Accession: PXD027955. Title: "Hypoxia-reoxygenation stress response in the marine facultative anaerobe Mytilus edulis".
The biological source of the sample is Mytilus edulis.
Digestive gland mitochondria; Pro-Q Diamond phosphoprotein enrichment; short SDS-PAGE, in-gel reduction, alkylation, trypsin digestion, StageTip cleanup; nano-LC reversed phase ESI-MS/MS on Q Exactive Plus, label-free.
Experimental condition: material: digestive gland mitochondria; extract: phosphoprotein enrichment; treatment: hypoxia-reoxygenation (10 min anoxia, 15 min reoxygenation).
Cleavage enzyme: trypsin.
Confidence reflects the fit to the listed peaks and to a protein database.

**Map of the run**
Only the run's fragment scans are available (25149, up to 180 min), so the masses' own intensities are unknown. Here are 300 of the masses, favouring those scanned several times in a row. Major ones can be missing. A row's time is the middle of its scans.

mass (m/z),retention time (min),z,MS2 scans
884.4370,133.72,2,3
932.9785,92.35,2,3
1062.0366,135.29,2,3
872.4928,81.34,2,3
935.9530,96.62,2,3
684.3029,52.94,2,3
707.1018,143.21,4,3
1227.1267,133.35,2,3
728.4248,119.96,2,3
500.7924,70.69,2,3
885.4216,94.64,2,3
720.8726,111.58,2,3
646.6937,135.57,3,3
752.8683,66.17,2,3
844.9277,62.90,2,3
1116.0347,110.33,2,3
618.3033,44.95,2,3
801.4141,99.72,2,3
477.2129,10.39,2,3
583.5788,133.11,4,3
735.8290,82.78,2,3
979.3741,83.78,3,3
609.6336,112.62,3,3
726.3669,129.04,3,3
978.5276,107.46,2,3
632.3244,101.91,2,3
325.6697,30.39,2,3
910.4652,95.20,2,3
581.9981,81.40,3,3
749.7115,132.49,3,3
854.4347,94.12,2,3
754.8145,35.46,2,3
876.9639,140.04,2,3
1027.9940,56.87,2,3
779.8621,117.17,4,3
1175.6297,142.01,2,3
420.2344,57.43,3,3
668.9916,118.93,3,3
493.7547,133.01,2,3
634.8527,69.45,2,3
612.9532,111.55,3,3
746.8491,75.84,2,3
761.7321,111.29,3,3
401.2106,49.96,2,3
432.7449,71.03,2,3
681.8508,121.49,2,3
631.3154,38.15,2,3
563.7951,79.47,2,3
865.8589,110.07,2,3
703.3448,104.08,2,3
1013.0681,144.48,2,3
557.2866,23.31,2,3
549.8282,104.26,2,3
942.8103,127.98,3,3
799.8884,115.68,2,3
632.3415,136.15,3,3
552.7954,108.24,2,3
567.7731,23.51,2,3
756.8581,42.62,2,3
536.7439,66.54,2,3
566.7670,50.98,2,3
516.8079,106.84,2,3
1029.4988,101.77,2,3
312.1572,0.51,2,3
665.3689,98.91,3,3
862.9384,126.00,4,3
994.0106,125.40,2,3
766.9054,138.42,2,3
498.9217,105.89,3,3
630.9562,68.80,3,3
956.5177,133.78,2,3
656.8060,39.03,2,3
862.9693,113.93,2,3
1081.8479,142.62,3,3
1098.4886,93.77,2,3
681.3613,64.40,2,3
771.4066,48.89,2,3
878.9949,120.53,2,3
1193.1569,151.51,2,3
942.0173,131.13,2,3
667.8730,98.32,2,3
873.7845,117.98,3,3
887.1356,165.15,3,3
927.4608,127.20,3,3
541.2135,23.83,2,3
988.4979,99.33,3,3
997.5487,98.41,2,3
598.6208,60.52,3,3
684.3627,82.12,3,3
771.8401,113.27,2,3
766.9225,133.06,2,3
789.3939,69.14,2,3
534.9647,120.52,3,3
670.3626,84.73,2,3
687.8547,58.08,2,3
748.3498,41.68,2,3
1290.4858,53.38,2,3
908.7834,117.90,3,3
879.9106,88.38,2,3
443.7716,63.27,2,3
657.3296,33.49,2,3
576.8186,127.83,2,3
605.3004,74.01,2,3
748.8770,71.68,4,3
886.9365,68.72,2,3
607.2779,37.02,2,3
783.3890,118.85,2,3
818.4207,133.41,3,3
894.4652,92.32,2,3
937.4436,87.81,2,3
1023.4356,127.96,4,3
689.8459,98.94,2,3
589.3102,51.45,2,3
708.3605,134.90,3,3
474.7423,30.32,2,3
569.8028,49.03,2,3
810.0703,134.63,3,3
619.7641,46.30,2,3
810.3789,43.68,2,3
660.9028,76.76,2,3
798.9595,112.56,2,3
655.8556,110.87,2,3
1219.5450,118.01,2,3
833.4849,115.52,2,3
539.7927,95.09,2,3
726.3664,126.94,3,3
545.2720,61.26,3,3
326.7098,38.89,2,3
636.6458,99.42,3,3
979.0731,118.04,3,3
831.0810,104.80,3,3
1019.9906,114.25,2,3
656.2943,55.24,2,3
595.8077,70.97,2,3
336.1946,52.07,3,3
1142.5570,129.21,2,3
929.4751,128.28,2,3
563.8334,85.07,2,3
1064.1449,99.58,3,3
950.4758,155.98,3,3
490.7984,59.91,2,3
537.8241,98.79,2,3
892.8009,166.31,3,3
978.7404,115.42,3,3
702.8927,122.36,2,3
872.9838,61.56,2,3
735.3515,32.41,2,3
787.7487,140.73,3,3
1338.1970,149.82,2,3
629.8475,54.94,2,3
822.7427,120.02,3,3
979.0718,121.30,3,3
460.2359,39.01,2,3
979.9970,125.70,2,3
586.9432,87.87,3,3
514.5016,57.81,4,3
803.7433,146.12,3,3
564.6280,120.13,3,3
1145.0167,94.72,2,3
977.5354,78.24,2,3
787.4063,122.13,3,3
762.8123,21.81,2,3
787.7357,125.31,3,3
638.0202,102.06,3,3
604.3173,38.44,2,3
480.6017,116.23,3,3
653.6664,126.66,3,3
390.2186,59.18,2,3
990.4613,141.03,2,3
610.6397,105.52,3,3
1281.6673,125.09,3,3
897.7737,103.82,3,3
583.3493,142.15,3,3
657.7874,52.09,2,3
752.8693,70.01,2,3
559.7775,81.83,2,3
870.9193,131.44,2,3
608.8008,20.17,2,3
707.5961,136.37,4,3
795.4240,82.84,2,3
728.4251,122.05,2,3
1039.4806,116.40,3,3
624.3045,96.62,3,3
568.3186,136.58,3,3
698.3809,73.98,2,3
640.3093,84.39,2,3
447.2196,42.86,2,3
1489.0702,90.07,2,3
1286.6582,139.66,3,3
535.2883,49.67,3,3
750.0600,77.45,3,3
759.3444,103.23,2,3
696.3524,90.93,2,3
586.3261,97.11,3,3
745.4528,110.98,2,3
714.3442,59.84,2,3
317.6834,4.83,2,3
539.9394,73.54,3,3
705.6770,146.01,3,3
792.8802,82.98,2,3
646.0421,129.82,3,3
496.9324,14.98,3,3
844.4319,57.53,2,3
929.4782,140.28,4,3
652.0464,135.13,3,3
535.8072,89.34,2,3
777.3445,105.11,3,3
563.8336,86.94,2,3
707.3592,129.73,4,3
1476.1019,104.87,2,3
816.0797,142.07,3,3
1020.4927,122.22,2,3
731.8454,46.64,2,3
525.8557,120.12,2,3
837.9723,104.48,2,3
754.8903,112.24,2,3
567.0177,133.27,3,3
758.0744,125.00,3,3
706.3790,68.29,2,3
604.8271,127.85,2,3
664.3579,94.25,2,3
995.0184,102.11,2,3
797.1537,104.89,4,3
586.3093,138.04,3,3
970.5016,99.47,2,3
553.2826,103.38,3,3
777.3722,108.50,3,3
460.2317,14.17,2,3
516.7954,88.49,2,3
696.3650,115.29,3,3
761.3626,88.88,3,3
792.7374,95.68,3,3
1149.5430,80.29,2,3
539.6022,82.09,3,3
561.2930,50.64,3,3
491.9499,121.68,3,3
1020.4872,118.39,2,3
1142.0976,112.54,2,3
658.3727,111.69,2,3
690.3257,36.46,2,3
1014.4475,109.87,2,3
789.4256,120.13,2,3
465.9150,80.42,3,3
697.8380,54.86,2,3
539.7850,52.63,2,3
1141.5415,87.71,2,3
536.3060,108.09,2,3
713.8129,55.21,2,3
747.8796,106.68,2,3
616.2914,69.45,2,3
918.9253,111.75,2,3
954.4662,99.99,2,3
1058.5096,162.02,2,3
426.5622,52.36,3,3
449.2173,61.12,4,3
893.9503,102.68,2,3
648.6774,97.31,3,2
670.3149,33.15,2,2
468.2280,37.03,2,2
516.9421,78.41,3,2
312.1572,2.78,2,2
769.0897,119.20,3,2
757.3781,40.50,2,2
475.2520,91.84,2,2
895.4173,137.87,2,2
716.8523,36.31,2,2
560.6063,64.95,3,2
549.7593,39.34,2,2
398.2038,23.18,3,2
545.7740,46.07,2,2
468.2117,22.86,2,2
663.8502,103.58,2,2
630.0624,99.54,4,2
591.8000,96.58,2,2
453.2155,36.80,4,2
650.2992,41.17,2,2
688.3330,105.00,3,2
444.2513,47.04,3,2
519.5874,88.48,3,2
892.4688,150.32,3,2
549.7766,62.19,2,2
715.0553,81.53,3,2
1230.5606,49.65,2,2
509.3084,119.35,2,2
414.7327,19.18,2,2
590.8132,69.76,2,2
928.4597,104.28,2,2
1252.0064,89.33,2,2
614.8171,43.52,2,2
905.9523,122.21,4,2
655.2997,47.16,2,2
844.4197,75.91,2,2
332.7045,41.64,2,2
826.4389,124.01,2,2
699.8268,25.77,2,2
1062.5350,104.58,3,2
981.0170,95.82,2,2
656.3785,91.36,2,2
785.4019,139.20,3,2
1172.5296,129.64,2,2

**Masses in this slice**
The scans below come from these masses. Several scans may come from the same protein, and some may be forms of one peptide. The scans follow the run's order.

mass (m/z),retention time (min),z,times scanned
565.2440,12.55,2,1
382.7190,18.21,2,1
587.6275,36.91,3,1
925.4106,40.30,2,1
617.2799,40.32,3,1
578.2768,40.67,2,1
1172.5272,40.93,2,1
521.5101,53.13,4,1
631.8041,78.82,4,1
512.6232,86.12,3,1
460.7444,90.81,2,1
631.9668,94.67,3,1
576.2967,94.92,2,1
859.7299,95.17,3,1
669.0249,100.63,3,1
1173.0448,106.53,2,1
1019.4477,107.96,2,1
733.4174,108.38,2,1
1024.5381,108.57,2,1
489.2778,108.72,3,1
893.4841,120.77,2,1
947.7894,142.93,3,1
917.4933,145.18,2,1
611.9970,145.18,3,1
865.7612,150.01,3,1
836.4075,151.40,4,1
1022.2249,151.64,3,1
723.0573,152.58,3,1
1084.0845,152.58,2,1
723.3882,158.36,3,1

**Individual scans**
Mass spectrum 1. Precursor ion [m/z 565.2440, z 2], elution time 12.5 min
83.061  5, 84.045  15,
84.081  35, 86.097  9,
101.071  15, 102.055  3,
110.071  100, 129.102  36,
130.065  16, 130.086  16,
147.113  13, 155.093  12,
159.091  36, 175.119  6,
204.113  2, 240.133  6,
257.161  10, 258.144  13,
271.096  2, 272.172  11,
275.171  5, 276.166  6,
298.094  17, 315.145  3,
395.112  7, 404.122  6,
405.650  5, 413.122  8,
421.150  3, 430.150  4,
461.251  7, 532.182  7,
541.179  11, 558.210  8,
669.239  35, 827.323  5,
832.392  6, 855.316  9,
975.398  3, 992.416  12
Top candidate: HC(+57.02)DQQWQK
Confidence in the match: almost certain
Protein: CDK5 regulatory subunit-associated protein 3 (MEDL_15814, A0A8S3QWQ3)
Assignments:
84.045  imm. Q-17
84.081  imm. K-17
101.071  imm. Q
110.071  imm. H
129.102  y1-18
130.086  y1-17
147.113  y1
159.091  imm. W
257.161  y2-18
258.144  y2-17
271.096  b4(2+)
275.171  y2
298.094  b2
315.145  internal-QW
395.112  b3-18
404.122  internal-C(+57.02)DQ
413.122  b3
461.251  y3
532.182  internal-C(+57.02)DQQ
541.179  b4
669.239  b5
827.323  a6
832.392  y6
855.316  b6
975.398  y7-17
992.416  y7

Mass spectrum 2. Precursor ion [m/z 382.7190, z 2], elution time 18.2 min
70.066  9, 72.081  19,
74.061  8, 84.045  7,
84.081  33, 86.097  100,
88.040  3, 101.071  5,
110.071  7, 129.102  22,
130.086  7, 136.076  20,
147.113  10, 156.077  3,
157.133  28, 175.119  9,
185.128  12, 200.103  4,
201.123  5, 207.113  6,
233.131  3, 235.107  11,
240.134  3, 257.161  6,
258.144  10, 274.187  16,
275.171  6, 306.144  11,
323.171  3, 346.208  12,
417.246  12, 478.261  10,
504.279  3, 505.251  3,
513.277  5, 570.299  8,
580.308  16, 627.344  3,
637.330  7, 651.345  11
Top candidate: LAYAAQK
Confidence in the match: almost certain
Protein: ABCC9 (MEDL_63828, A0A8S3VBW3)
Assignments:
84.045  imm. Q-17
84.081  imm. K-17
86.097  imm. L/I
101.071  imm. Q
129.102  y1-18
130.086  y1-17
136.076  imm. Y
147.113  y1
157.133  a2
185.128  b2
200.103  internal-AQ
207.113  internal-AY-28
235.107  internal-AY
257.161  y2-18
258.144  y2-17
275.171  y2
306.144  internal-AYA
346.208  y3
417.246  y4
580.308  y5
651.345  y6

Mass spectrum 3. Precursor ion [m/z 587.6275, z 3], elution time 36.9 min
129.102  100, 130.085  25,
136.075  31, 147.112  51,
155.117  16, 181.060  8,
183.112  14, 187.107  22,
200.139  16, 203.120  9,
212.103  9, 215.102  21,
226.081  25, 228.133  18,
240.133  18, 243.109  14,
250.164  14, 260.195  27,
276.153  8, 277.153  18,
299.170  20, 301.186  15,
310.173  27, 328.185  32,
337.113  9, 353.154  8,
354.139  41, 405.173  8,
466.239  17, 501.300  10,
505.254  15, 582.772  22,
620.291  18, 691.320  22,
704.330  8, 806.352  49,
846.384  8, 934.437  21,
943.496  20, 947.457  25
Top candidate: QNQLLTEKDADQTEK
Confidence in the match: almost certain
Protein: Iron-sulfur clusters transporter ABCB7, mitochondrial (MEDL_13604, A0A8S3R156)
Assignments:
129.102  y1-18
130.085  y1-17
147.112  y1
226.081  b2-17
243.109  b2
276.153  y2
353.154  b3-18
354.139  b3-17
466.239  b4-18
505.254  y4
582.772  y10(2+)
620.291  y5
691.320  y6
806.352  y7
934.437  y8

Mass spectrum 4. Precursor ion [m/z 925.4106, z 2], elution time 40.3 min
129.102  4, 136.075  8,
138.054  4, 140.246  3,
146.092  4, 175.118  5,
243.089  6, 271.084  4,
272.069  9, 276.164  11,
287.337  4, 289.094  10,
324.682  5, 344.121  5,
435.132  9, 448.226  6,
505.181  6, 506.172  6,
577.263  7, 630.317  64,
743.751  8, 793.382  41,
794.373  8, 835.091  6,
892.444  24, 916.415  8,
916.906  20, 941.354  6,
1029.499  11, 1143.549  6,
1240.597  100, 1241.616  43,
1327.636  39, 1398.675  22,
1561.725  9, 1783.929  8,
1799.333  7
Top candidate: QC(+57.02)YASPGGHVYPQETR
Confidence in the match: highly likely
Protein: Thioredoxin peroxidase (MEDL_43228, A0A8S3T933)
Assignments:
136.075  imm. Y
175.118  y1
271.084  b2-18
272.069  b2-17
276.164  y2
289.094  b2
435.132  b3-17
448.226  internal-PGGHV
505.181  b4-18
506.172  b4-17
630.317  y5
793.382  y6
892.444  y7
916.415  prec-18(2+)
916.906  prec-17(2+)
941.354  b9-17
1029.499  y8
1143.549  y10
1240.597  y11
1327.636  y12
1398.675  y13
1561.725  y14

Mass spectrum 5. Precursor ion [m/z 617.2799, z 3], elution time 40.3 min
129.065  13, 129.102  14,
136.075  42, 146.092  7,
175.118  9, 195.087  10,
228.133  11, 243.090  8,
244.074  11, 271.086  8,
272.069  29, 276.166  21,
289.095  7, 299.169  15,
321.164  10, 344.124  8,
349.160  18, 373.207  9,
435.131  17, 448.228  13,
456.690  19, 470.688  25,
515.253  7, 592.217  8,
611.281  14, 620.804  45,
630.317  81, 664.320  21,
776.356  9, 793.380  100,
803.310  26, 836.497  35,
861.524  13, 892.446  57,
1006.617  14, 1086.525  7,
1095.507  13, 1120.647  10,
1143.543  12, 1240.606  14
Same neutral mass as scan 4, in a different charge state and at about the same time. Shared peaks include that scan's b2, y1, y2, y5, y6, y7, y10 and y11.
Top candidate: QC(+57.02)YASPGGHVYPQETR
Confidence in the match: almost certain
Protein: Thioredoxin peroxidase (MEDL_43228, A0A8S3T933)
Assignments:
136.075  imm. Y
175.118  y1
195.087  internal-GH
271.086  b2-18
272.069  b2-17
276.166  y2
289.095  b2
349.160  internal-PGGH
435.131  b3-17
448.228  internal-PGGHV
470.688  b9-18(2+)
515.253  y8(2+)
592.217  b5-18
620.804  y11(2+)
630.317  y5
664.320  y12(2+)
776.356  y6-17
793.380  y6
803.310  b8-18
892.446  y7
1086.525  y9
1143.543  y10
1240.606  y11

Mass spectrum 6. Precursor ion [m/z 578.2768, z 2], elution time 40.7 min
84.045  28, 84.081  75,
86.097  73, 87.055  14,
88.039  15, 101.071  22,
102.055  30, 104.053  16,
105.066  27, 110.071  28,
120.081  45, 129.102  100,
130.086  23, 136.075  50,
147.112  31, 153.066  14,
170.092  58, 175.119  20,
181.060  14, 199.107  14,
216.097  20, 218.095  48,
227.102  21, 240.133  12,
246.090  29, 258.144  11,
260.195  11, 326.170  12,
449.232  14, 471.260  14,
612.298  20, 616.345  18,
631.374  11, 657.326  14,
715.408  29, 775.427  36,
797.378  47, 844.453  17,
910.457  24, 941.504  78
Top candidate: NMIGQYSSQK
Confidence in the match: almost certain
Protein: CDK5 regulatory subunit-associated protein 3 (MEDL_15814, A0A8S3QWQ3)
Assignments:
84.045  imm. Q-17
84.081  imm. K-17
86.097  imm. L/I
87.055  a1
101.071  imm. Q
104.053  imm. M
129.102  y1-18
130.086  y1-17
136.075  imm. Y
147.112  y1
218.095  a2
246.090  b2
258.144  y2-17
449.232  y4
612.298  y5
797.378  y7
910.457  y8

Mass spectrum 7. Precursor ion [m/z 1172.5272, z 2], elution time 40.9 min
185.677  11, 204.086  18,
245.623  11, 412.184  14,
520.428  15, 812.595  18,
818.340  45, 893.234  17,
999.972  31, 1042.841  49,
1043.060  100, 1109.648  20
Top candidate: HHHM(+15.99)TGTNDLYYDPGNTAKR
Confidence in the match: about even
Protein: Uncharacterized protein (MEDL_18361, A0A8S3R6Y1), if the peptide is right
Assignments:
412.184  b3
818.340  b7

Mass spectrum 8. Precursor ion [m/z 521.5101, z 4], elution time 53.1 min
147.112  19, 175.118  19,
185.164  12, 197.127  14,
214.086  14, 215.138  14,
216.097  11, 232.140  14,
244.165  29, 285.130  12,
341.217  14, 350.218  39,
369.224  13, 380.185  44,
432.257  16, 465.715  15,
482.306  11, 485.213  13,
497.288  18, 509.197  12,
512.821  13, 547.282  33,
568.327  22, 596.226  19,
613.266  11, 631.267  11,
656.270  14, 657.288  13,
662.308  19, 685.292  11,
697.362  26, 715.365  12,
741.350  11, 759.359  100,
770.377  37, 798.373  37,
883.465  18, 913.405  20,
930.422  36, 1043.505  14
Top candidate: IVHFAEQSQLGNPDDREK
Confidence in the match: almost certain
Protein: Innexin (inx, A0A8S3PUB8)
Assignments:
147.112  y1
185.164  a2
216.097  internal-QS
350.218  b3
380.185  y6(2+)
432.257  y3
465.715  y8(2+)
485.213  internal-HFAE
497.288  b4
547.282  y4
568.327  b5
662.308  y5
697.362  b6
741.350  y6-18
759.359  y6
913.405  y8-17
930.422  y8
1043.505  y9

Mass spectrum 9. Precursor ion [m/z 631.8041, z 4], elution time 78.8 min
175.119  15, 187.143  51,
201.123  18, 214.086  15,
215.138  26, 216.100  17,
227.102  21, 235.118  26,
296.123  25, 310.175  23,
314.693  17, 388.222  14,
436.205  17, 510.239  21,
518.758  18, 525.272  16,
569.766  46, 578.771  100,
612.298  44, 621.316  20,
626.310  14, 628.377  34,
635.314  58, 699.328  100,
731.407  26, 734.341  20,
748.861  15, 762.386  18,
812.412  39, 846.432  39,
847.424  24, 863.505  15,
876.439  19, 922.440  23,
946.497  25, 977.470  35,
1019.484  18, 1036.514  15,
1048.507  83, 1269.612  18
Top candidate: HPLEQEHLGDLPESELSSTNYK picked at isotope +1
Confidence in the match: highly likely
Protein: ABCC9 (MEDL_63828, A0A8S3VBW3)
Assignments:
201.123  internal-LS
227.102  internal-PE
235.118  b2
310.175  y2
436.205  b7(2+)
569.766  b10-18(2+)
578.771  b10(2+)
612.298  y5
626.310  b11-18(2+)
635.314  b11(2+)
699.328  y6
734.341  b6
812.412  y7
1269.612  b11

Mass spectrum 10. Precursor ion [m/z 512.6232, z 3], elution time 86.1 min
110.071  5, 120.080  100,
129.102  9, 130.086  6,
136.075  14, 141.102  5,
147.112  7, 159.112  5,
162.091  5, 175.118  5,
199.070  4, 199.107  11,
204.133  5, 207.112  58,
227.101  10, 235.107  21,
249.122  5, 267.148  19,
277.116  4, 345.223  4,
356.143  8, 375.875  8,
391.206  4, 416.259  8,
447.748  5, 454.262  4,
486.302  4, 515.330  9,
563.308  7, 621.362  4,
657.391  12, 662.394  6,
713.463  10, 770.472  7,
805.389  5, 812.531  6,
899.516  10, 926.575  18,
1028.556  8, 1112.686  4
Top candidate: FFESVNVSRPLLK
Confidence in the match: almost certain
Protein: CLIC2 (MEDL_67841, A0A8S3VMX2)
Assignments:
120.080  imm. F
129.102  y1-18
130.086  y1-17
147.112  y1
267.148  a2
621.362  y11(2+)
713.463  y6
805.389  b7-18
812.531  y7
926.575  y8

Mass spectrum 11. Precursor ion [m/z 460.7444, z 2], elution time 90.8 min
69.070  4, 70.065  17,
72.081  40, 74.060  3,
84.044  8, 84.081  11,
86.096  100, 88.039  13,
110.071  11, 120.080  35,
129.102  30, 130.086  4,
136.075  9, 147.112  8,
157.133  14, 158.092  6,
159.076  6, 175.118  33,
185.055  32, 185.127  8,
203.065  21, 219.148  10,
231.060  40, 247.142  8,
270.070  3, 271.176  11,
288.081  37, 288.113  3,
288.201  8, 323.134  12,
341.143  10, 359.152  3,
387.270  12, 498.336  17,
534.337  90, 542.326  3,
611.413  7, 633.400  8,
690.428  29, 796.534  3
Top candidate: DDGVFVLR
Confidence in the match: almost certain
Protein: Innexin (inx, A0A8S3PUB8)
Assignments:
72.081  imm. V
86.096  imm. L/I
88.039  a1
120.080  imm. F
158.092  y1-17
175.118  y1
203.065  a2
219.148  internal-VF-28
231.060  b2
247.142  internal-VF
270.070  b3-18
271.176  y2-17
288.081  b3
288.201  y2
387.270  y3
534.337  y4
633.400  y5
690.428  y6

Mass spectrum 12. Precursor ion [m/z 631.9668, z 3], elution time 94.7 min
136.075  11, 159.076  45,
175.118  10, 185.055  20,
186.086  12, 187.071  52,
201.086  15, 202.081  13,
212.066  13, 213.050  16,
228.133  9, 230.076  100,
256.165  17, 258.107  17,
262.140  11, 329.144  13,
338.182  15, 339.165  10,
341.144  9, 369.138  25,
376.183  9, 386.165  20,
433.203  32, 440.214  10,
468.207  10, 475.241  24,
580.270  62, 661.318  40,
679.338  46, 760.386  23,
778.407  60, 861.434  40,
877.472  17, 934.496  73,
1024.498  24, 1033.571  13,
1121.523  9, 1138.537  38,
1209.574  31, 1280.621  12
Top candidate: DAAELNAANYTVWHYR
Confidence in the match: almost certain
Protein: Protein farnesyltransferase/geranylgeranyltransferase type-1 subunit alpha (MEDL_57126, A0A8S3UN23)
Assignments:
136.075  imm. Y
159.076  a2
175.118  y1
186.086  internal-NA
187.071  b2
201.086  internal-AE
228.133  internal-LN
258.107  b3
338.182  y2
369.138  b4-18
475.241  y3
661.318  y4
760.386  y5
861.434  y6
1024.498  y7
1121.523  y8-17
1138.537  y8
1209.574  y9
1280.621  y10
Looks chimeric with: DNVGVVVFGNDK (2+, m/z 631.82): b2 230.076, y2 262.140, b3 329.144, y3 376.183, b4 386.165, y4 433.203, y5 580.270, y6 679.338, y7 778.407, y8 877.472, y9 934.496, y10 1033.571

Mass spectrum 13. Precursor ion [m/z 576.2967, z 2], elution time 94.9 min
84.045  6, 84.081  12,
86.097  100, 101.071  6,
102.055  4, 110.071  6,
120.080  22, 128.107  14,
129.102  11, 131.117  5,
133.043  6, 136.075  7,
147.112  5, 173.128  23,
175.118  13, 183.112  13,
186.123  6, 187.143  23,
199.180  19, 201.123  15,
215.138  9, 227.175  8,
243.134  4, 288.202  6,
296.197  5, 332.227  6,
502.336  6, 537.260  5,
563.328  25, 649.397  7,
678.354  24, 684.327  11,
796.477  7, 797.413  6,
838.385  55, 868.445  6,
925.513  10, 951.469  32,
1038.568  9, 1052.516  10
Top candidate: VTLC(+57.02)DFQIR
Confidence in the match: almost certain
Protein: Innexin (inx, A0A8S3PUB8)
Assignments:
84.045  imm. Q-17
86.097  imm. L/I
101.071  imm. Q
120.080  imm. F
133.043  imm. C(cam)
173.128  a2
175.118  y1
183.112  b2-18
187.143  internal-TL-28
201.123  b2
215.138  internal-TL
288.202  y2
296.197  b3-18
563.328  y4
678.354  y5
838.385  y6
951.469  y7
1052.516  y8

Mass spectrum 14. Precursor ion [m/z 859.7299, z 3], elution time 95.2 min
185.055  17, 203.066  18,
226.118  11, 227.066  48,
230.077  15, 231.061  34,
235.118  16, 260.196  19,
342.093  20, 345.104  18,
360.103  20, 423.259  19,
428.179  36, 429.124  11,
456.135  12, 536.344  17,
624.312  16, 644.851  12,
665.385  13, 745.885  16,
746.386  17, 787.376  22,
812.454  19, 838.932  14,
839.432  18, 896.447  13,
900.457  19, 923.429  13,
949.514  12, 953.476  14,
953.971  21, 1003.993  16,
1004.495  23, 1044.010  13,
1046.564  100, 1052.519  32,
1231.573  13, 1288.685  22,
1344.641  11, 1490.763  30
Top candidate: (+42.01)-SDDNPTNDSVSDNKPHFELYIK
Confidence in the match: almost certain
Protein: CLIC2 (MEDL_67841, A0A8S3VMX2)
Assignments:
185.055  internal-DS-18
203.066  internal-DS
227.066  b2-18
230.077  internal-DN
231.061  internal-DD
235.118  internal-PH
260.196  y2
342.093  b3-18
345.104  internal-DDN
360.103  b3
423.259  y3
428.179  internal-DNPT
456.135  b4-18
536.344  y4
624.312  internal-PHFEL
644.851  y10(2+)
665.385  y5
745.885  y12(2+)
746.386  y12(2+)+i
787.376  internal-PHFELY
812.454  y6
838.932  y14(2+)
839.432  y14(2+)+i
896.447  y15(2+)
949.514  y7
953.476  y16(2+)
953.971  y16(2+)+i
1003.993  y17(2+)
1004.495  y17(2+)+i
1044.010  y18-17(2+)
1046.564  y8
1052.519  y18(2+)
1490.763  y12

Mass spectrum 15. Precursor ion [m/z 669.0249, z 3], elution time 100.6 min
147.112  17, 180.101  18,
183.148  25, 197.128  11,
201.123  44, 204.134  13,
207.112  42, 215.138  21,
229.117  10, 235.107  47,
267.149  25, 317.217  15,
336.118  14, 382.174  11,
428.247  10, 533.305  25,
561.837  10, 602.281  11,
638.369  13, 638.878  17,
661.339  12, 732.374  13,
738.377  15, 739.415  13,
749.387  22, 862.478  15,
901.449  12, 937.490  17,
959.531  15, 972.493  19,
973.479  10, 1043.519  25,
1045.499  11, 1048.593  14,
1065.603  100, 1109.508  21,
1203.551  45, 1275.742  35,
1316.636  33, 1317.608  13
Top candidate: YAFFSNPIPVRPSPDLGK
Confidence in the match: highly likely
Protein: ABCC9 (MEDL_63828, A0A8S3VBW3)
Assignments:
147.112  y1
197.128  internal-PV
201.123  internal-DL-28
204.134  y2
207.112  a2
229.117  internal-DL
235.107  b2
317.217  y3
382.174  b3
533.305  y10(2+)
638.369  y12(2+)
1065.603  y10
1275.742  y12

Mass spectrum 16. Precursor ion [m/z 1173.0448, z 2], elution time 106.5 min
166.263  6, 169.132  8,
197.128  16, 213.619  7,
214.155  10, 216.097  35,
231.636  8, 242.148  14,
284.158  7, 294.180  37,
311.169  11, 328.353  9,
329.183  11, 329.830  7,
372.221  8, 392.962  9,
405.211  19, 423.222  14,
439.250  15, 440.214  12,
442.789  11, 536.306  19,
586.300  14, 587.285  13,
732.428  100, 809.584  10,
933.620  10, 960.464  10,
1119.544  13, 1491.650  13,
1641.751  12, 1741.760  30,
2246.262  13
Top candidate: QLSQFSYNEEEEEPVIEFK
Confidence in the match: highly likely
Protein: ABCC9 (MEDL_63828, A0A8S3VBW3)
Assignments:
169.132  internal-PV-28
197.128  internal-PV
214.155  a2
216.097  internal-SQ
242.148  b2
294.180  y2
311.169  b3-18
329.183  b3
405.211  y3-18
423.222  y3
439.250  internal-EPVI
440.214  b4-17
536.306  y4
586.300  b5-18
587.285  b5-17
732.428  y6
1119.544  y9
1741.760  y14

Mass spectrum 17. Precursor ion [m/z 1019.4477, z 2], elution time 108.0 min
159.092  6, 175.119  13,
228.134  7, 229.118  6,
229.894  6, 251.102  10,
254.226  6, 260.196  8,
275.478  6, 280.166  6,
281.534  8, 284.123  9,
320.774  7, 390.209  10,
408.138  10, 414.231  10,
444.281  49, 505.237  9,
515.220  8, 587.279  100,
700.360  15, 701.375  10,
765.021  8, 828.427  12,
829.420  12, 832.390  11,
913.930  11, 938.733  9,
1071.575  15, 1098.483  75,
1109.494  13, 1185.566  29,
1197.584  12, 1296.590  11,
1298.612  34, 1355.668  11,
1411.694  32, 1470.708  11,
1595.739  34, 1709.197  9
Top candidate: DYEC(+57.02)N(+0.98)GIDEIQLPGEER
Confidence in the match: about even
Other contenders: DYEC(+57.02)NGIDEIQLPGEER picked at isotope +1, about even
Either deamidation, or the instrument picked a heavier isotope.
Protein: SID1 transmembrane family member 2,SID1 transmembrane family member 1 (MEDL_66619, A0A8S3VMX6)
Assignments (best match):
175.119  y1
251.102  a2
284.123  internal-PGE
408.138  b3
587.279  y5
700.360  y6
828.427  y7
1185.566  y10
1355.668  y12
1470.708  y13

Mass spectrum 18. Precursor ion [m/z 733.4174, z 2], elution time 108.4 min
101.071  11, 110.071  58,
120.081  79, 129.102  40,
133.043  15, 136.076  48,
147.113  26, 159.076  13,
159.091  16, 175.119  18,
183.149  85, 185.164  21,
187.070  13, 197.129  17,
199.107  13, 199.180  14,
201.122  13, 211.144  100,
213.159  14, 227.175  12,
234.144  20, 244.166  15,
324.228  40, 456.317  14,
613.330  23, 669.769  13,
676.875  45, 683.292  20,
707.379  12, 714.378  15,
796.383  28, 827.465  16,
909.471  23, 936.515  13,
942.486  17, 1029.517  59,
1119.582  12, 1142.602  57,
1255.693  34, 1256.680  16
Top candidate: IPLLSDITHEISK
Confidence in the match: almost certain
Protein: Thioredoxin peroxidase (MEDL_43228, A0A8S3T933)
Assignments:
110.071  imm. H
129.102  y1-18
147.113  y1
183.149  a2
199.180  internal-LL-28
201.122  internal-LS
211.144  b2
227.175  internal-LL
234.144  y2
324.228  b3
613.330  y5
676.875  y12(2+)
714.378  y6
827.465  y7
942.486  y8
1029.517  y9
1142.602  y10
1255.693  y11

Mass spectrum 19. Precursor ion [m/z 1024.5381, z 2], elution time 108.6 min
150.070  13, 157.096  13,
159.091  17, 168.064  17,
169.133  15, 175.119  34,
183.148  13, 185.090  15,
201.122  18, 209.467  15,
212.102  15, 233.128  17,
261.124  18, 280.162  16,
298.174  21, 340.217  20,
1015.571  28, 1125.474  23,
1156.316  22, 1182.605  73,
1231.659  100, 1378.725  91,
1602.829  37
Top candidate: SPIFSHFSETLNGLQTIR picked at isotope +1
Confidence in the match: highly likely
Protein: ABCC9 (MEDL_63828, A0A8S3VBW3)
Assignments:
157.096  a2
175.119  y1
185.090  b2
280.162  b3-18
298.174  b3
1015.571  y9
1231.659  y11
1378.725  y12
1602.829  y14

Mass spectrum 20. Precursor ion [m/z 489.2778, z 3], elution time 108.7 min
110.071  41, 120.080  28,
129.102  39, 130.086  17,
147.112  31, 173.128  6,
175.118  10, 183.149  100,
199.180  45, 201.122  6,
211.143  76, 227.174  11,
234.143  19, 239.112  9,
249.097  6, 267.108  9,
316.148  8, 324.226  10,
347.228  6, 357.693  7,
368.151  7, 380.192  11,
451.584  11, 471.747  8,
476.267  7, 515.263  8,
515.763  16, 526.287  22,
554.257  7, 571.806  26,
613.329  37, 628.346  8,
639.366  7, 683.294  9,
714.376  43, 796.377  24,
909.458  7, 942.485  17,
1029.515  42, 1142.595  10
The same neutral mass as scan 18, at another charge and at about the same time. The peaks in common include that scan's b3, y1, y2, y5, y6, y8, y9 and y10.
Top candidate: IPLLSDITHEISK
Confidence in the match: almost certain
Protein: Thioredoxin peroxidase (MEDL_43228, A0A8S3T933)
Assignments:
110.071  imm. H
129.102  y1-18
130.086  y1-17
147.112  y1
173.128  internal-LS-28
183.149  a2
199.180  internal-LL-28
201.122  internal-LS
211.143  b2
227.174  internal-LL
234.143  y2
239.112  internal-TH
249.097  internal-HE-18
267.108  internal-HE
316.148  internal-LSD
324.226  b3
347.228  y3
357.693  y6(2+)
380.192  internal-HEI
451.584  y12(3+)
471.747  y8(2+)
476.267  y4
515.263  y9(2+)
526.287  internal-PLLSD
571.806  y10(2+)
613.329  y5
628.346  y11(2+)
639.366  b6
714.376  y6
942.485  y8
1029.515  y9
1142.595  y10

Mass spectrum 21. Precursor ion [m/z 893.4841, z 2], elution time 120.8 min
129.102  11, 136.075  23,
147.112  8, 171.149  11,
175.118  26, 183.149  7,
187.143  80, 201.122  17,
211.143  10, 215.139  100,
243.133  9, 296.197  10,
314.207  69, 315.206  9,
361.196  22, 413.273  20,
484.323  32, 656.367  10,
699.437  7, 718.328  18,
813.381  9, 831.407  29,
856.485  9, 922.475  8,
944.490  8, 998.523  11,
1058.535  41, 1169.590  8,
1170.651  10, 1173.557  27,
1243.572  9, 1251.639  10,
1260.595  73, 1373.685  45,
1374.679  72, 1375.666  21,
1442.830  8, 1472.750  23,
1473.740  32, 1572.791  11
Top candidate: TIVVLSDNLLNNEWR
Confidence in the match: highly likely
Protein: TIR domain-containing protein (MEDL_62846, A0A8S3UYS8)
Assignments:
175.118  y1
187.143  a2
201.122  internal-LS
215.139  b2
296.197  b3-18
314.207  b3
361.196  y2
413.273  b4
718.328  y5
831.407  y6
944.490  y7
1058.535  y8
1173.557  y9
1243.572  y10-17
1260.595  y10
1373.685  y11
1374.679  y11+i
1472.750  y12

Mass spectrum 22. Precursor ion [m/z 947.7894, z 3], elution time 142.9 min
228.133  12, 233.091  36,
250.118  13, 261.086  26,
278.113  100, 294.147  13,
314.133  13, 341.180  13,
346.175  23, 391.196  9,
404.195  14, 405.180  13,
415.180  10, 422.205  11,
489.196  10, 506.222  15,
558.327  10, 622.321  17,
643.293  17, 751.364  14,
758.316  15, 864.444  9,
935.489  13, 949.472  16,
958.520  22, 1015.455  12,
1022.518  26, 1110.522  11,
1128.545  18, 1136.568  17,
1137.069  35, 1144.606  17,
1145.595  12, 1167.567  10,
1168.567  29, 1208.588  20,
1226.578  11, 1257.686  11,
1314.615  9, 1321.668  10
Top candidate: YNLDPTDTLDDEKLWSALETVQM(+15.99)K
Confidence in the match: almost certain
Protein: ABCC9 (MEDL_63828, A0A8S3VBW3)
Assignments:
228.133  internal-NL
250.118  a2
261.086  b2-17
278.113  b2
294.147  y2
314.133  internal-DPT
391.196  b3
404.195  y3-18
405.180  y3-17
415.180  internal-PTDT
422.205  y3
489.196  b4-17
506.222  b4
558.327  y5-64
622.321  y5
643.293  internal-PTDTLD
751.364  y6
864.444  y7
935.489  y8
958.520  y9-64
1022.518  y9
1110.522  b19(2+)
1136.568  y20-64(2+)
1137.069  y20-64(2+)+i
1168.567  y20(2+)
1208.588  y10
1257.686  y11-64
1321.668  y11

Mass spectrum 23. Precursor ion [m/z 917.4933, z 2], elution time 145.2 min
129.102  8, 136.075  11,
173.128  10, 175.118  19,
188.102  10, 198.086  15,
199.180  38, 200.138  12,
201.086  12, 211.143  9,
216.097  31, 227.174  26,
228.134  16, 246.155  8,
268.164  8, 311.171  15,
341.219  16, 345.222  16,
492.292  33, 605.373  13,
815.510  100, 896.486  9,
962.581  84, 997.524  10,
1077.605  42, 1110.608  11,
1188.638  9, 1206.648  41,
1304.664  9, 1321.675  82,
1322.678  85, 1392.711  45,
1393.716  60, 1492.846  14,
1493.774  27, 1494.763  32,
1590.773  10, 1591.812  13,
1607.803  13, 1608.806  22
Top candidate: LLNTADEDFPLLFVAR
Confidence in the match: almost certain
Protein: SID1 transmembrane family member 2,SID1 transmembrane family member 1 (MEDL_66619, A0A8S3VMX6)
Assignments:
175.118  y1
188.102  internal-NT-28
198.086  internal-NT-18
199.180  a2
200.138  internal-LN-28
211.143  internal-PL
216.097  internal-NT
227.174  b2
228.134  internal-LN
246.155  y2
341.219  b3
345.222  y3
492.292  y4
605.373  y5
815.510  y7
962.581  y8
1077.605  y9
1188.638  y10-18
1206.648  y10
1321.675  y11
1322.678  y11+i
1392.711  y12
1393.716  y12+i
1590.773  y14-17
1607.803  y14
1608.806  y14+i

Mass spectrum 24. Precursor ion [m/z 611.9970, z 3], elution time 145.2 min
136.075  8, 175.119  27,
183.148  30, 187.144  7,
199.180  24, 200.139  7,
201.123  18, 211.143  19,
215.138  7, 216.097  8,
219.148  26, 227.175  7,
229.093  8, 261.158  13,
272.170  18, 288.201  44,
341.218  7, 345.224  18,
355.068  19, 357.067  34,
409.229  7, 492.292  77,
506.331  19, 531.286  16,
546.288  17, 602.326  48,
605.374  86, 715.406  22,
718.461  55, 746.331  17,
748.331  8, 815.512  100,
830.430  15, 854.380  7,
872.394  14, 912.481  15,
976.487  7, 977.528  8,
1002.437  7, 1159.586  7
Same neutral mass as scan 23, at another charge and at about the same time. Shared peaks include scan 23's b2, b3, y1, y3, y4, y5 and y7.
Top candidate: LLNTADEDFPLLFVAR
Confidence in the match: almost certain
Protein: SID1 transmembrane family member 2,SID1 transmembrane family member 1 (MEDL_66619, A0A8S3VMX6)
Assignments:
175.119  y1
183.148  internal-PL-28
199.180  a2
211.143  internal-PL
216.097  internal-NT
227.175  b2
261.158  internal-LF
341.218  b3
345.224  y3
492.292  y4
605.374  y5
718.461  y6
815.512  y7
854.380  b8-18
872.394  b8
1002.437  b9-17
Looks chimeric with: NNYQDIINM(+15.99)IAQDIR (3+, m/z 612.97): b2 229.093, y2 288.201, y4 531.286, y5 602.326, y6 715.406, y8 976.487

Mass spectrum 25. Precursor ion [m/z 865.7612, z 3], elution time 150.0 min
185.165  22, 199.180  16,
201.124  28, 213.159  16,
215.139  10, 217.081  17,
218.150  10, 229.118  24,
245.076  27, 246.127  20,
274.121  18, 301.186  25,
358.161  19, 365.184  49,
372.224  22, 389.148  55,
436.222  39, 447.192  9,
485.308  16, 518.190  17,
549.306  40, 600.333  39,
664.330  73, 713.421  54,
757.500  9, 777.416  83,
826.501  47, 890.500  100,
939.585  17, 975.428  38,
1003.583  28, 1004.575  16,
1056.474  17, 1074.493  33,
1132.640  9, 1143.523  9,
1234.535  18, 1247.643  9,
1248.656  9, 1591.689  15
Top candidate: LVDTTSENDVC(+57.02)LDEILLDLAM(+15.99)AK picked at isotope +1
Confidence in the match: almost certain
Protein: TDRD1_4_6_7 (MEDL_51101, A0A8S3TYJ0)
Assignments:
185.165  a2
201.124  y2-17
213.159  b2
217.081  internal-DT
218.150  y2
229.118  internal-LD
245.076  internal-DE
246.127  internal-C(+57.02)L-28
274.121  internal-C(+57.02)L
301.186  y3-64
358.161  internal-LDE
365.184  y3
372.224  y4-64
389.148  internal-C(+57.02)LD
436.222  y4
447.192  internal-DLAM(+15.99)
485.308  y5-64
518.190  internal-C(+57.02)LDE
549.306  y5
600.333  y6-64
664.330  y6
713.421  y7-64
777.416  y7
826.501  y8-64
890.500  y8
939.585  y9-64
975.428  b9
1003.583  y9
1056.474  b10-18
1074.493  b10
1247.643  y11
1248.656  y11+i
1591.689  b14

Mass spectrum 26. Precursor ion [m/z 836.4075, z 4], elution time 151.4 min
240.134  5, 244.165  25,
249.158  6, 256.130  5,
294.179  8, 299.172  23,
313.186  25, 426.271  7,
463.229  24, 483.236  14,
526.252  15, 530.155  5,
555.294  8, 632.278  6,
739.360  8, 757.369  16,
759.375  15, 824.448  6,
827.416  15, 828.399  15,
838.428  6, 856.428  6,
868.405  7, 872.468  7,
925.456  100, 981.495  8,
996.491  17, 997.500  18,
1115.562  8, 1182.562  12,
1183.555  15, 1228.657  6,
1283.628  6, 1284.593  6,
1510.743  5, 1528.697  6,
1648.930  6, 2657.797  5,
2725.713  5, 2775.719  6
Top candidate: VNVIESDVSPAWQYLIDETGEAPSWNFFK picked at isotope +1
Confidence in the match: highly likely
Protein: Glutathione peroxidase (MEDL_57120, A0A8S3UFQ4)
Assignments:
256.130  internal-SPA
294.179  y2
313.186  b3
426.271  b4
463.229  y7(2+)
483.236  internal-PAWQ
555.294  y4
632.278  internal-PSWNF
739.360  b7-18
757.369  b7
759.375  internal-PAWQYL
828.399  y6
838.428  b8-18
856.428  b8
868.405  y15-18(2+)
925.456  y7
996.491  y8
997.500  y8+i
1182.562  y10
1183.555  y10+i
1284.593  y22-17(2+)

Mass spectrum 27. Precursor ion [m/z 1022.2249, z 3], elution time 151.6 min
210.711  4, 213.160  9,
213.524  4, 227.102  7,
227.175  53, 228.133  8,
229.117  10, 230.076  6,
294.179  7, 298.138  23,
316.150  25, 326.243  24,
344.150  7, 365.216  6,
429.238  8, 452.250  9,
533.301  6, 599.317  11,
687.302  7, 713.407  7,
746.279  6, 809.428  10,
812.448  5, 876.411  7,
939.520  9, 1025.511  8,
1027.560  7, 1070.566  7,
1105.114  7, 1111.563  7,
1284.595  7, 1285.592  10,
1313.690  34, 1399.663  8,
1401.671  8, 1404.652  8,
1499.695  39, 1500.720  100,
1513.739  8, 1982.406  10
Top candidate: ILVLDEATASIDLATDNKLQQVIFSAFK picked at isotope +1
Confidence in the match: more likely than not
Other contenders: ILVLDEATASIDLATDN(+0.98)KLQQVIFSAFK, less likely
Either deamidation, or the instrument picked a heavier isotope.
Protein: ABCC9 (MEDL_63828, A0A8S3VBW3)
Assignments (best match):
227.175  b2
294.179  y2
298.138  internal-SID-18
316.150  internal-SID
326.243  b3
365.216  y3
452.250  y4
599.317  y5
939.520  y8

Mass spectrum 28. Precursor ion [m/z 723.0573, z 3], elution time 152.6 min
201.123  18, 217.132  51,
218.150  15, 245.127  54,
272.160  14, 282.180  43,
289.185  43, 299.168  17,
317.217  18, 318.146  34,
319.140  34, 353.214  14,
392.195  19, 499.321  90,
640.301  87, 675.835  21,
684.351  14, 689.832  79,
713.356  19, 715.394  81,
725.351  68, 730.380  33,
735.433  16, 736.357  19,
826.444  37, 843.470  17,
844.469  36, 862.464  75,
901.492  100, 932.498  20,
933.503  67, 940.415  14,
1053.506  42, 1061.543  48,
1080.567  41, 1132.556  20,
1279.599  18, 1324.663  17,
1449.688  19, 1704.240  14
Top candidate: NGFLNLALPFFAFSEPIAAK
Confidence in the match: almost certain
Protein: E1 ubiquitin-activating enzyme (MEDL_52832, A0A8S3U3H1)
Assignments:
201.123  y2-17
217.132  internal-PF-28
218.150  y2
245.127  internal-PF
272.160  y3-17
282.180  internal-ALP
289.185  y3
299.168  internal-NLA
319.140  b3
353.214  internal-PIAA
392.195  internal-PFF
499.321  y5
713.356  b7-17
715.394  y7
730.380  b7
826.444  b8-17
843.470  b8
862.464  y8
933.503  y9
1080.567  y10

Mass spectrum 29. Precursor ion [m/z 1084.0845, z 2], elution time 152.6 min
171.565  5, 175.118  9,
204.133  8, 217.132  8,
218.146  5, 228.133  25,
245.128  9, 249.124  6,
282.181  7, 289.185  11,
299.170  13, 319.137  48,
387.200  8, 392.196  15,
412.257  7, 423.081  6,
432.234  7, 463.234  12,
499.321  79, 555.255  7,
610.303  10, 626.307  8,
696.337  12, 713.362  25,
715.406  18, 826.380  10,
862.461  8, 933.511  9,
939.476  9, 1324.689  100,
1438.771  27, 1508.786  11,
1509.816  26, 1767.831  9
Same neutral mass as scan 28, in a different charge state and at about the same time. Recurring here: that scan's b3, y2, y3, y5, y7, y8 and y9.
Top candidate: NGFLNLALPFFAFSEPIAAK
Confidence in the match: highly likely
Protein: E1 ubiquitin-activating enzyme (MEDL_52832, A0A8S3U3H1)
Assignments:
217.132  internal-PF-28
218.146  y2
228.133  internal-LN
245.128  internal-PF
282.181  internal-ALP
289.185  y3
299.170  internal-NLA
319.137  b3
392.196  internal-PFF
463.234  internal-PFFA
499.321  y5
713.362  b7-17
715.406  y7
862.461  y8
933.511  y9
1324.689  y12
1508.786  y14

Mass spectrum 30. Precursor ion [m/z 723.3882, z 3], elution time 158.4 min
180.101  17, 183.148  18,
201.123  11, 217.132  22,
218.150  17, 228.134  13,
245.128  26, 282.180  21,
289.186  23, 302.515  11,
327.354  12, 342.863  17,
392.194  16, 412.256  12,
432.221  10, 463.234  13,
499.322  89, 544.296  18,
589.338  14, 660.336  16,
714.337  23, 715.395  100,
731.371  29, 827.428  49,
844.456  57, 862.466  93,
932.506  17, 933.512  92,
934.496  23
Against scan 29, the neutral mass is about 0.99 Da heavier. Shared peaks include scan 29's y2, y3, y5, y7, y8 and y9.
Top candidate: N(+0.98)GFLNLALPFFAFSEPIAAK
Confidence in the match: about even
Other contenders: NGFLN(+0.98)LALPFFAFSEPIAAK, less likely
The site of the modification is ambiguous.
Protein: E1 ubiquitin-activating enzyme (MEDL_52832, A0A8S3U3H1)
Assignments (best match):
201.123  y2-17
217.132  internal-PF-28
218.150  y2
228.134  internal-LN
245.128  internal-PF
282.180  internal-ALP
289.186  y3
392.194  internal-PFF
412.256  internal-LNLA
432.221  internal-GFLN
463.234  internal-PFFA
499.322  y5
660.336  b6
714.337  b7-17
715.395  y7
731.371  b7
827.428  b8-17
844.456  b8
862.466  y8
933.512  y9

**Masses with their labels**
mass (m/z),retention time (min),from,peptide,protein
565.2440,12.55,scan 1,HC(+57.02)DQQWQK,CDK5 regulatory subunit-associated protein 3 (A0A8S3QWQ3)
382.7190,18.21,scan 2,LAYAAQK,ABCC9 (A0A8S3VBW3)
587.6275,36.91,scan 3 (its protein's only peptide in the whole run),QNQLLTEKDADQTEK,"Iron-sulfur clusters transporter ABCB7, mitochondrial (A0A8S3R156) (rests on one peptide)"
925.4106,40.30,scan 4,QC(+57.02)YASPGGHVYPQETR,Thioredoxin peroxidase (A0A8S3T933)
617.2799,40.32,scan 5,QC(+57.02)YASPGGHVYPQETR,Thioredoxin peroxidase (A0A8S3T933)
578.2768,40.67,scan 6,NMIGQYSSQK,CDK5 regulatory subunit-associated protein 3 (A0A8S3QWQ3)
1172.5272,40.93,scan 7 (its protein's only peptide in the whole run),HHHM(+15.99)TGTNDLYYDPGNTAKR (uncertain),"Uncharacterized protein (A0A8S3R6Y1), if the peptide is right (rests on one peptide)"
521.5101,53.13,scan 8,IVHFAEQSQLGNPDDREK,inx
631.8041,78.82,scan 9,HPLEQEHLGDLPESELSSTNYK picked at isotope +1,ABCC9 (A0A8S3VBW3)
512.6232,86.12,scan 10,FFESVNVSRPLLK,CLIC2 (A0A8S3VMX2)
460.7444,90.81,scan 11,DDGVFVLR,inx
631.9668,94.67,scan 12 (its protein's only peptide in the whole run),DAAELNAANYTVWHYR,Protein farnesyltransferase/geranylgeranyltransferase type-1 subunit alpha (A0A8S3UN23) (rests on one peptide)
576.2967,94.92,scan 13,VTLC(+57.02)DFQIR,inx
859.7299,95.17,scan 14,(+42.01)-SDDNPTNDSVSDNKPHFELYIK,CLIC2 (A0A8S3VMX2)
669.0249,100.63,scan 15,YAFFSNPIPVRPSPDLGK,ABCC9 (A0A8S3VBW3)
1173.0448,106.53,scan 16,QLSQFSYNEEEEEPVIEFK,ABCC9 (A0A8S3VBW3)
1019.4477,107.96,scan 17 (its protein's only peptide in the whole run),DYEC(+57.02)N(+0.98)GIDEIQLPGEER (uncertain),"SID1 transmembrane family member 2,SID1 transmembrane family member 1 (A0A8S3VMX6) (rests on one peptide)"
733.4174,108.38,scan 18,IPLLSDITHEISK,Thioredoxin peroxidase (A0A8S3T933)
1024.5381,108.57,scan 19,SPIFSHFSETLNGLQTIR picked at isotope +1,ABCC9 (A0A8S3VBW3)
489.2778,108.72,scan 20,IPLLSDITHEISK,Thioredoxin peroxidase (A0A8S3T933)
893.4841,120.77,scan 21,TIVVLSDNLLNNEWR,TIR domain-containing protein (A0A8S3UYS8)
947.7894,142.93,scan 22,YNLDPTDTLDDEKLWSALETVQM(+15.99)K,ABCC9 (A0A8S3VBW3)
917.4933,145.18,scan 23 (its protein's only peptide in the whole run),LLNTADEDFPLLFVAR,"SID1 transmembrane family member 2,SID1 transmembrane family member 1 (A0A8S3VMX6) (rests on one peptide)"
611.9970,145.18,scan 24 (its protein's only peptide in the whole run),LLNTADEDFPLLFVAR,"SID1 transmembrane family member 2,SID1 transmembrane family member 1 (A0A8S3VMX6) (rests on one peptide)"
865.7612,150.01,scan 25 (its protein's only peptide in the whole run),LVDTTSENDVC(+57.02)LDEILLDLAM(+15.99)AK picked at isotope +1,TDRD1_4_6_7 (A0A8S3TYJ0) (rests on one peptide)
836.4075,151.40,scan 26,VNVIESDVSPAWQYLIDETGEAPSWNFFK picked at isotope +1,Glutathione peroxidase (A0A8S3UFQ4)
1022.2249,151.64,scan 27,ILVLDEATASIDLATDNKLQQVIFSAFK picked at isotope +1 (uncertain),ABCC9 (A0A8S3VBW3)
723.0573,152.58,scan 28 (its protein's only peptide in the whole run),NGFLNLALPFFAFSEPIAAK,E1 ubiquitin-activating enzyme (A0A8S3U3H1) (rests on one peptide)
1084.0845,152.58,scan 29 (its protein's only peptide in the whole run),NGFLNLALPFFAFSEPIAAK,E1 ubiquitin-activating enzyme (A0A8S3U3H1) (rests on one peptide)
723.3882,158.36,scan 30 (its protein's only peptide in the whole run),N(+0.98)GFLNLALPFFAFSEPIAAK (site uncertain),E1 ubiquitin-activating enzyme (A0A8S3U3H1) (rests on one peptide)

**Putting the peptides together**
- Scans 1 and 6: 2 peptides of CDK5 regulatory subunit-associated protein 3 (MEDL_15814, A0A8S3QWQ3). These scans cover residues 30-37 and 89-98 of its 521 residues.
- Scans 2, 9, 15, 16, 19, 22 and 27: 7 peptides of ABCC9 (MEDL_63828, A0A8S3VBW3). These scans cover residues 112-129, 158-179, 760-766, 979-997, 1238-1255, 1476-1499 and 1540-1567 of its 1622 residues.
- Scans 4, 5, 18 and 20: 2 peptides of Thioredoxin peroxidase (MEDL_43228, A0A8S3T933). These scans cover residues 35-50 and 157-169 of its 257 residues.
- Scans 8, 11 and 13: 3 peptides of Innexin (inx, A0A8S3PUB8). These scans cover residues 401-418, 521-529 and 541-548 of its 605 residues.
- Scans 10 and 14: 2 peptides of CLIC2 (MEDL_67841, A0A8S3VMX2). These scans cover residues 2-23 and 109-121 of its 278 residues.
- Scans 17, 23 and 24: 2 peptides of SID1 transmembrane family member 2,SID1 transmembrane family member 1 (MEDL_66619, A0A8S3VMX6). These scans cover residues 604-619 and 789-805 of its 1430 residues.